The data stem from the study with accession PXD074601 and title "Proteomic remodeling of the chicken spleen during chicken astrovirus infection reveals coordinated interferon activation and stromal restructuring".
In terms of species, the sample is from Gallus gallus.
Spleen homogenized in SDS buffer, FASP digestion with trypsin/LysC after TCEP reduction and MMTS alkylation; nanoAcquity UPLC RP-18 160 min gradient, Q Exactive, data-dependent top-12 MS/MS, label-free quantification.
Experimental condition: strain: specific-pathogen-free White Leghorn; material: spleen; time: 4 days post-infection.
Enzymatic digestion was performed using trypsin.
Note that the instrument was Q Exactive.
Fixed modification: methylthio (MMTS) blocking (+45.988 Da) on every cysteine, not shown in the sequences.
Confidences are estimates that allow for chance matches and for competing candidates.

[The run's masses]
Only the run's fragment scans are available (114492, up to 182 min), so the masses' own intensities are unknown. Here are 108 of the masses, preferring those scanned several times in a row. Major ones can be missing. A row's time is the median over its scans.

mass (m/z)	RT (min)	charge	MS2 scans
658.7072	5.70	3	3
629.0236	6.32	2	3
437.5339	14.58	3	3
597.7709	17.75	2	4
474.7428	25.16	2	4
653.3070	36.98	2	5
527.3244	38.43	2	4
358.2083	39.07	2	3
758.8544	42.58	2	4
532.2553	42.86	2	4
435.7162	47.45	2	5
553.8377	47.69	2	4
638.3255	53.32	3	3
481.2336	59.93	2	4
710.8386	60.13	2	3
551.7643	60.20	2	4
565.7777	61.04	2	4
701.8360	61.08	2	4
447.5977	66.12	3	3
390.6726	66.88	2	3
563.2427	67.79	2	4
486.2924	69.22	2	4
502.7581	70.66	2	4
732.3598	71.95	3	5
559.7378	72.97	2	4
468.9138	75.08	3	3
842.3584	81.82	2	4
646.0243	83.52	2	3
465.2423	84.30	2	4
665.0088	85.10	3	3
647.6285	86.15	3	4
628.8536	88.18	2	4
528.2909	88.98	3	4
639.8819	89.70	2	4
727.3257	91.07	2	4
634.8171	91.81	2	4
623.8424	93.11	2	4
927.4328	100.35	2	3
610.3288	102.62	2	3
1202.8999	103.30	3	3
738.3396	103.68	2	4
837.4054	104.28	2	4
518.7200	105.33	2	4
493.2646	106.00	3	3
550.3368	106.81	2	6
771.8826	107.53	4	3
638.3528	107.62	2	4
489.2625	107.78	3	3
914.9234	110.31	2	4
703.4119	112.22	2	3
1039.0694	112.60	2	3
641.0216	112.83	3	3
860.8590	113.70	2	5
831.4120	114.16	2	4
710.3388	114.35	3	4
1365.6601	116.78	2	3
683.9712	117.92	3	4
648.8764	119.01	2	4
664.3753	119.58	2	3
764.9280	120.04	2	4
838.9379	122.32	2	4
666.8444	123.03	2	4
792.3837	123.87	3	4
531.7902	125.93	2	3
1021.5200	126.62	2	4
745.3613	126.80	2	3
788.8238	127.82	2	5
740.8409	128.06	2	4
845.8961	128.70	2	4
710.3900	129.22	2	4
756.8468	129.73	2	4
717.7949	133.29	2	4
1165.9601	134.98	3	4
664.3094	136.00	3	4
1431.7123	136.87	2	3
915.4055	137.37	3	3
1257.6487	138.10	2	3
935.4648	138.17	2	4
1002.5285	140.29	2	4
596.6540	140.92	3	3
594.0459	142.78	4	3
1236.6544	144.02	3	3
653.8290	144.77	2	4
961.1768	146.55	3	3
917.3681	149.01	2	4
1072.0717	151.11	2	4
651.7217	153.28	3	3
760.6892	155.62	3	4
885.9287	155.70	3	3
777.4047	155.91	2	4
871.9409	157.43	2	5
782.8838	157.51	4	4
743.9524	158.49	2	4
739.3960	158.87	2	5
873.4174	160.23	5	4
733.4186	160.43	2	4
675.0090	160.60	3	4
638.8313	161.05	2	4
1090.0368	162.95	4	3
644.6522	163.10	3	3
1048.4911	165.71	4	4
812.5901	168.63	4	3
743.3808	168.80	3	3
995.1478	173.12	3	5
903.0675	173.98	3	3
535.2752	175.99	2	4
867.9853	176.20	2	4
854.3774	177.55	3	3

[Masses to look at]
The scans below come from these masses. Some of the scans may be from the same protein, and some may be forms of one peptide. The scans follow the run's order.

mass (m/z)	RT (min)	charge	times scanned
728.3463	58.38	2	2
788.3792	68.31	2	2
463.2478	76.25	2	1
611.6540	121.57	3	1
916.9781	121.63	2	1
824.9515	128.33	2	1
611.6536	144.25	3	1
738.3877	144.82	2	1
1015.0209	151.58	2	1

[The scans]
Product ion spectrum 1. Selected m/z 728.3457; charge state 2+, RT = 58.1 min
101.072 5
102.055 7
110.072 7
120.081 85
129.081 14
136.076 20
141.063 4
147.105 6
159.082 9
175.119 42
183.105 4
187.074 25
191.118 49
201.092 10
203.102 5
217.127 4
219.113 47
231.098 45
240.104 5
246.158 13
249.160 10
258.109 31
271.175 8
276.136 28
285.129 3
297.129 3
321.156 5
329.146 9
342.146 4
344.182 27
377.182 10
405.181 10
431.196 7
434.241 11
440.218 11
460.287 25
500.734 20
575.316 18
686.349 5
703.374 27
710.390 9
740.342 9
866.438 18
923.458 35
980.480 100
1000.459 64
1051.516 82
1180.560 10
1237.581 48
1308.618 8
Peptide call: FAGEAGGYQDTIAR (99%)
From: Desmin (DES, P02542)
Peak identities: immonium Q (101.072); immonium E (102.055); immonium F (120.081); immonium Y (136.076); y1 (175.119); a2 (191.118); b2 (219.113); y2 (246.158); internal AGE (258.109); b3 (276.136); internal AGEA (329.146); a4 (377.182); b4 (405.181); y4 (460.287); y5 (575.316); y6-17 (686.349); y6 (703.374); y7 (866.438); y8 (923.458); y9 (980.480); y10 (1051.516); y11 (1180.560); y12 (1237.581); y13 (1308.618)

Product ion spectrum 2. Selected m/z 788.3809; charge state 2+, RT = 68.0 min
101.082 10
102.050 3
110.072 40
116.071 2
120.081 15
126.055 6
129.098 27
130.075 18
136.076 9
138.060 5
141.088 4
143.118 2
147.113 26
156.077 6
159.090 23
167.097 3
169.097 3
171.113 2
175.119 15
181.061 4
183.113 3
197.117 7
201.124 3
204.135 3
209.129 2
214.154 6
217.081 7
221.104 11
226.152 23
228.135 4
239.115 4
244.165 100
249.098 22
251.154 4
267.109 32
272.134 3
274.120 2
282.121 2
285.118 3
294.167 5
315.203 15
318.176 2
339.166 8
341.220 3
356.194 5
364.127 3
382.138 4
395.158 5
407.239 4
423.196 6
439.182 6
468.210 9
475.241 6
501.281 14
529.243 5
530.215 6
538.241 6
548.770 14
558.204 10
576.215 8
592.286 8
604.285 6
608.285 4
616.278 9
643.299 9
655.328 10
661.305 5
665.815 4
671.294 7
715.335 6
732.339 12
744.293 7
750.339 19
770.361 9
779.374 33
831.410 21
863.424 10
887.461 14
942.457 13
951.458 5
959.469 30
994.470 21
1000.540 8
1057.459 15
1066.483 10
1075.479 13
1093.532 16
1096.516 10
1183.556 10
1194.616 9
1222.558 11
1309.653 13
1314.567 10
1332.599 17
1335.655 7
Peptide call: no confident match

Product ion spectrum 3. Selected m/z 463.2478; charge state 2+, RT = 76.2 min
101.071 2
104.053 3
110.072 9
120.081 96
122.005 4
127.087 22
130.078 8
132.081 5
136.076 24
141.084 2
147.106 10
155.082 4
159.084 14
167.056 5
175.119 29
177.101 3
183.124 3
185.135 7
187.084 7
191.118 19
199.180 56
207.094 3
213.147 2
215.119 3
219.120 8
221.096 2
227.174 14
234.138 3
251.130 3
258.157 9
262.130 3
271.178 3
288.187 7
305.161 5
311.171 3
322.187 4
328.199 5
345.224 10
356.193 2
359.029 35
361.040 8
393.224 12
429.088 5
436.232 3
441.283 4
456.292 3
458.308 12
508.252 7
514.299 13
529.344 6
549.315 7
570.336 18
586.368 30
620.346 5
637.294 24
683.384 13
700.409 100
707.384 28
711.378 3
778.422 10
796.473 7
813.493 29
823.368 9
Peptide call: FASALNFR (98%)
From: Desmin (DES, P02542)
Peak identities: immonium F (120.081); y1 (175.119); a2 (191.118); y2-17 (305.161); y2 (322.187); y3 (436.232); y4 (549.315); y5 (620.346); y6 (707.384); y7 (778.422)

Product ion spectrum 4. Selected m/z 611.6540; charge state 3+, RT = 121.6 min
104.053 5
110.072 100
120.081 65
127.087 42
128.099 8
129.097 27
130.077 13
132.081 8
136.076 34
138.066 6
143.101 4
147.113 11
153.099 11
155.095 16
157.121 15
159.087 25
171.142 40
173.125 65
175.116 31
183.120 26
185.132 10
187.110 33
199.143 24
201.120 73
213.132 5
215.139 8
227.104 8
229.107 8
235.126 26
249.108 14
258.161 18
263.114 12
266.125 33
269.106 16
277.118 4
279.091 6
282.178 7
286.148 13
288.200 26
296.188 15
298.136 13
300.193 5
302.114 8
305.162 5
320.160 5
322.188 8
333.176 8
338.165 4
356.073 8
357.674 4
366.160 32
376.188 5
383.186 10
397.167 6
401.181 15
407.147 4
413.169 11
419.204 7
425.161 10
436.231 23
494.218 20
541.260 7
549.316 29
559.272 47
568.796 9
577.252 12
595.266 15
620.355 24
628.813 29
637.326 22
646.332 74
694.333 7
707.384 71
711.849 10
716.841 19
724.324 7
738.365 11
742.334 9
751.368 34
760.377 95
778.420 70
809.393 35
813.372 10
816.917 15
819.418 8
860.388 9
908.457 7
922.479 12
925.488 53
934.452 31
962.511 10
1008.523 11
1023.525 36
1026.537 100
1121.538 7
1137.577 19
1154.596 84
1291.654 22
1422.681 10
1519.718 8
Relative to scan 3, this peptide measures about 907.46 Da heavier. The peaks in common include that scan's y1, y2, y3, y4, y5, y6 and y7.
Peptide call: ISIPMHQTFASALNFR (99%)
From: Desmin (DES, P02542)
Peak identities: immonium M (104.053); immonium H (110.072); immonium F (120.081); y1 (175.116); b2 (201.120); internal HQ (266.125); internal MH (269.106); y2-17 (305.162); internal TFA (320.160); y2 (322.188); internal PMH (366.160); internal MHQ (397.167); y3-17 (419.204); y3 (436.231); internal PMHQ (494.218); y4 (549.316); y10-18^2 (568.796); internal PMHQT (595.266); y5 (620.355); y11-18^2 (637.326); y11^2 (646.332); y6 (707.384); y12^2 (711.849); internal PMHQTF (742.334); y13-18^2 (751.368); y13^2 (760.377); y7 (778.420); y14^2 (816.917); b8 (908.457); y8 (925.488); y9-18 (1008.523); y9 (1026.537); y10-17 (1137.577); y10 (1154.596); y11 (1291.654); y12 (1422.681)
Another precursor seems to contribute: VWDLFPEADK (2+, m/z 610.30): y1 (147.113); y3 (333.176); b3 (401.181); y5 (559.272); y7 (819.418); y8 (934.452)

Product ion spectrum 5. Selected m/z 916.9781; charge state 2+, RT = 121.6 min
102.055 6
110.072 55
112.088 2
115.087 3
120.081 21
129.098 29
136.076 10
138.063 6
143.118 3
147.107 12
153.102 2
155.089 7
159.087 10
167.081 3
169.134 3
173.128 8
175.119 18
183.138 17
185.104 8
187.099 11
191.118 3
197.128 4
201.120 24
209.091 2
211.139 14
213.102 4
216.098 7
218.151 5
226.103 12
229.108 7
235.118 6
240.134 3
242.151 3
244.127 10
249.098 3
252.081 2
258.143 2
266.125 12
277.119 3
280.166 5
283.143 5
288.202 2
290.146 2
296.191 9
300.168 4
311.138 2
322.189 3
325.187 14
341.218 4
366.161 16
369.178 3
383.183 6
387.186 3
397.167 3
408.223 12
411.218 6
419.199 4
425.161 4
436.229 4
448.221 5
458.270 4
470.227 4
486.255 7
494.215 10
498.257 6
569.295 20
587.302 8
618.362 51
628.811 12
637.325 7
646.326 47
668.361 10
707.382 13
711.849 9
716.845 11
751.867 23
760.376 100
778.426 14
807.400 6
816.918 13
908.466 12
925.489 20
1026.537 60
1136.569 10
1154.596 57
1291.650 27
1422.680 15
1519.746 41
Same neutral mass as scan 4, in a different charge state and at about the same time. The peaks in common include scan 4's y9, y10, y11, y11^2, y12, y12^2, y13^2 and y14^2.
Peptide call: ISIPMHQTFASALNFR (99%)
From: Desmin (DES, P02542)
Peak identities: immonium H (110.072); immonium R-17 (112.088); immonium F (120.081); a2 (173.128); y1 (175.119); b2 (201.120); internal HQ (266.125); y2 (322.189); internal PMH (366.161); internal MHQ (397.167); y3-17 (419.199); y3 (436.229); internal QTFA (448.221); internal PMHQ (494.215); y10-17^2 (569.295); y11-18^2 (637.325); y11^2 (646.326); y6 (707.382); y12^2 (711.849); y13-17^2 (751.867); y13^2 (760.376); y7 (778.426); y14^2 (816.918); b8 (908.466); y8 (925.489); y9 (1026.537); y10-18 (1136.569); y10 (1154.596); y11 (1291.650); y12 (1422.680); y13 (1519.746)

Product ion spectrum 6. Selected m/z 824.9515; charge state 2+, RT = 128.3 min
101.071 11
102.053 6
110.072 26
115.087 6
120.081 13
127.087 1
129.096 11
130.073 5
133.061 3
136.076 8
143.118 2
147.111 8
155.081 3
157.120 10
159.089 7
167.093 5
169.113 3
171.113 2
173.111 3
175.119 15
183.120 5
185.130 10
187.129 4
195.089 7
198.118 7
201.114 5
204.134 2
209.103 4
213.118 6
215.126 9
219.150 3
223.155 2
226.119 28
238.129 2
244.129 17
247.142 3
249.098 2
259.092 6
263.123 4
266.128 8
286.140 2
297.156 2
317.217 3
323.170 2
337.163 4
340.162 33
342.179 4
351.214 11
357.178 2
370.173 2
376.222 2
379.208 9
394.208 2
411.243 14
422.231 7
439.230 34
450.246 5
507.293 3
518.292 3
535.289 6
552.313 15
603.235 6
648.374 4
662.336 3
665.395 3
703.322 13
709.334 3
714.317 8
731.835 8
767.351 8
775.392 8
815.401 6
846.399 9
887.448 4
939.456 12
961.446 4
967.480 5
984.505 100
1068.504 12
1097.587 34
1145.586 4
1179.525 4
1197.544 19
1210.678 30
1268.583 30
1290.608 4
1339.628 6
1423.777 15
Peptide call: PQNVILPGPAPWGFR (99%)
From: PDZ and LIM domain protein 3 (PDLIM3, Q9PU47)
Peak identities: immonium Q (101.071); immonium F (120.081); internal PG-28 (127.087); internal PG (155.081); immonium W (159.089); y1 (175.119); b2 (226.119); internal PGPA (323.170); b3 (340.162); internal QNV (342.179); y3 (379.208); b4 (439.230); b5-17 (535.289); b5 (552.313); b6-17 (648.374); y5 (662.336); b6 (665.395); y8 (887.448); y9-17 (967.480); y9 (984.505); y10 (1097.587); y11 (1210.678); y13 (1423.777)

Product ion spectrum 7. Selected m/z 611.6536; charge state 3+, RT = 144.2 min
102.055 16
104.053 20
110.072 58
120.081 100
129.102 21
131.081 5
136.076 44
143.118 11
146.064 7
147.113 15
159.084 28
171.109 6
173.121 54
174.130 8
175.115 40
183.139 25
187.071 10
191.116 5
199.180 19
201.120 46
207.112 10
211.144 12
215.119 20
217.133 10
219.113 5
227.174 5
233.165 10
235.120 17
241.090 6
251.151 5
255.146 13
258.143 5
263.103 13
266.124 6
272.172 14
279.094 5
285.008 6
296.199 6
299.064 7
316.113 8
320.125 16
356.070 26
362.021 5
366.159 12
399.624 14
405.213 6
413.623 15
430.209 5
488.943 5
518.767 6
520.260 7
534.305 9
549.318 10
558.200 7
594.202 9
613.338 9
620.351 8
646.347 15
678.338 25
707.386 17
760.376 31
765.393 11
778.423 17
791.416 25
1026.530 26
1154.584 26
The same precursor as scan 4, but 23 min later. Shared peaks include that scan's b2, y4, y5, y6, y7, y9, y10 and y13^2.
Peptide call: ISIPMHQTFASALNFR (99%)
From: Desmin (DES, P02542)
Peak identities: immonium M (104.053); immonium H (110.072); immonium F (120.081); b2 (201.120); b3-18 (296.199); internal PMH (366.159); y4 (549.318); y5 (620.351); y6 (707.386); y13^2 (760.376); y7 (778.423); y9 (1026.530); y10 (1154.584)

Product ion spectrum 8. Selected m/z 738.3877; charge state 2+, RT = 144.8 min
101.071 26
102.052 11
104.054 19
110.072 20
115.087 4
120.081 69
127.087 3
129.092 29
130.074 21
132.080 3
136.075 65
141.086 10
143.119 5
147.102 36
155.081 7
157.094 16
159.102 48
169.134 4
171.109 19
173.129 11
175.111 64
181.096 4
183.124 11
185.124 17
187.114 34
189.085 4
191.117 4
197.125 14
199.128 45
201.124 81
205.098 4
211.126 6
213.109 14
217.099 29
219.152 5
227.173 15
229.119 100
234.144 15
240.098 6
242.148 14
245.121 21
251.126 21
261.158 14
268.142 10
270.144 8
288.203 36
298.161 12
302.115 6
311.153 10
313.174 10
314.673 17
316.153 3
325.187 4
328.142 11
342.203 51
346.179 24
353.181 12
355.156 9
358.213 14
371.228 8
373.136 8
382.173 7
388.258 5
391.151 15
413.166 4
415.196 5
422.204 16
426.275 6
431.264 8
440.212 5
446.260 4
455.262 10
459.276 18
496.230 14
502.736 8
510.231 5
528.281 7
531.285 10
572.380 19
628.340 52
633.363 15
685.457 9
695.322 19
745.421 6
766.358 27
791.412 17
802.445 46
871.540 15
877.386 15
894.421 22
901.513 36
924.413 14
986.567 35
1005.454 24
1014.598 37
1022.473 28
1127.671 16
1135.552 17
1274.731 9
Peptide call: SSSEVDWILAQIK (60%)
From: LAS1 like ribosome biogenesis factor (LAS1L, A0A8V0YSK4), if the peptide is right
Peak identities: immonium Q (101.071); y3-17 (371.228); b4-18 (373.136); y3 (388.258); b4 (391.151); y5 (572.380); y6 (685.457); y7 (871.540); y8 (986.567)
Another precursor seems to contribute: TPFLLVGTQIDLR (2+, m/z 736.93): y2 (288.203); b3 (346.179); y6 (745.421); y7 (802.445); y8 (901.513); y9 (1014.598)

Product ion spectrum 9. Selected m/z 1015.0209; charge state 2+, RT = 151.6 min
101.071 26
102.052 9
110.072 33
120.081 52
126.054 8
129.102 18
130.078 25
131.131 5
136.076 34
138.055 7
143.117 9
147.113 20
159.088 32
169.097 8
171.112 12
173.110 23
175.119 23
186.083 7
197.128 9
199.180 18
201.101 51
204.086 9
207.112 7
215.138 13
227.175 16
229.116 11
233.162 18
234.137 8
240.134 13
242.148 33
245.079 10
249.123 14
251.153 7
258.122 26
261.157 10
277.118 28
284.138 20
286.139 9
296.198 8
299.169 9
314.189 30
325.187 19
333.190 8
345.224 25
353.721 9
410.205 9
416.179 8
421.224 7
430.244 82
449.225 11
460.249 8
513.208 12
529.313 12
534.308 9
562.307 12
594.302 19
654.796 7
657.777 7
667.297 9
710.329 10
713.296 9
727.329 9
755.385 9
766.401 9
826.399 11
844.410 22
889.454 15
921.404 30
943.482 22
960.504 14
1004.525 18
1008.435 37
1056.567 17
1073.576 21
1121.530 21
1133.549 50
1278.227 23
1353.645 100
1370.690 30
Peptide call: AELQGSAWQIVADEVPWK via the M+2 peak (90%)
From: LAS1 like ribosome biogenesis factor (LAS1L, A0A8V0YSK4)
Peak identities: immonium Q (101.071); y1-18 (129.102); y1 (147.113); immonium W (159.088); y2 (333.190); y3 (430.244); y4 (529.313); y6-18 (755.385); y7-18 (826.399); y7 (844.410); y8 (943.482); y9 (1056.567); y11 (1370.690)

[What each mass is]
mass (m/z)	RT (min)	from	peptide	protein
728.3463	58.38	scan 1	FAGEAGGYQDTIAR	DES
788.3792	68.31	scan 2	not assigned	-
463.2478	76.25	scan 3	FASALNFR	DES
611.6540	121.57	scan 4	ISIPMHQTFASALNFR	DES
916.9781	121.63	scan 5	ISIPMHQTFASALNFR	DES
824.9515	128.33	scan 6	PQNVILPGPAPWGFR	PDLIM3
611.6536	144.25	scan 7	ISIPMHQTFASALNFR	DES
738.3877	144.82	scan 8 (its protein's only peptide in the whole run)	SSSEVDWILAQIK (uncertain)	LAS1L, if the peptide is right (rests on one peptide)
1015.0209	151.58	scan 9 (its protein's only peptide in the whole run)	AELQGSAWQIVADEVPWK via the M+2 peak	LAS1L (rests on one peptide)

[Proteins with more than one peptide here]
- Scans 1, 3, 4, 5 and 7: 3 peptides of Desmin (DES, P02542). These scans cover residues 348-361 and 408-423 of its 464 residues.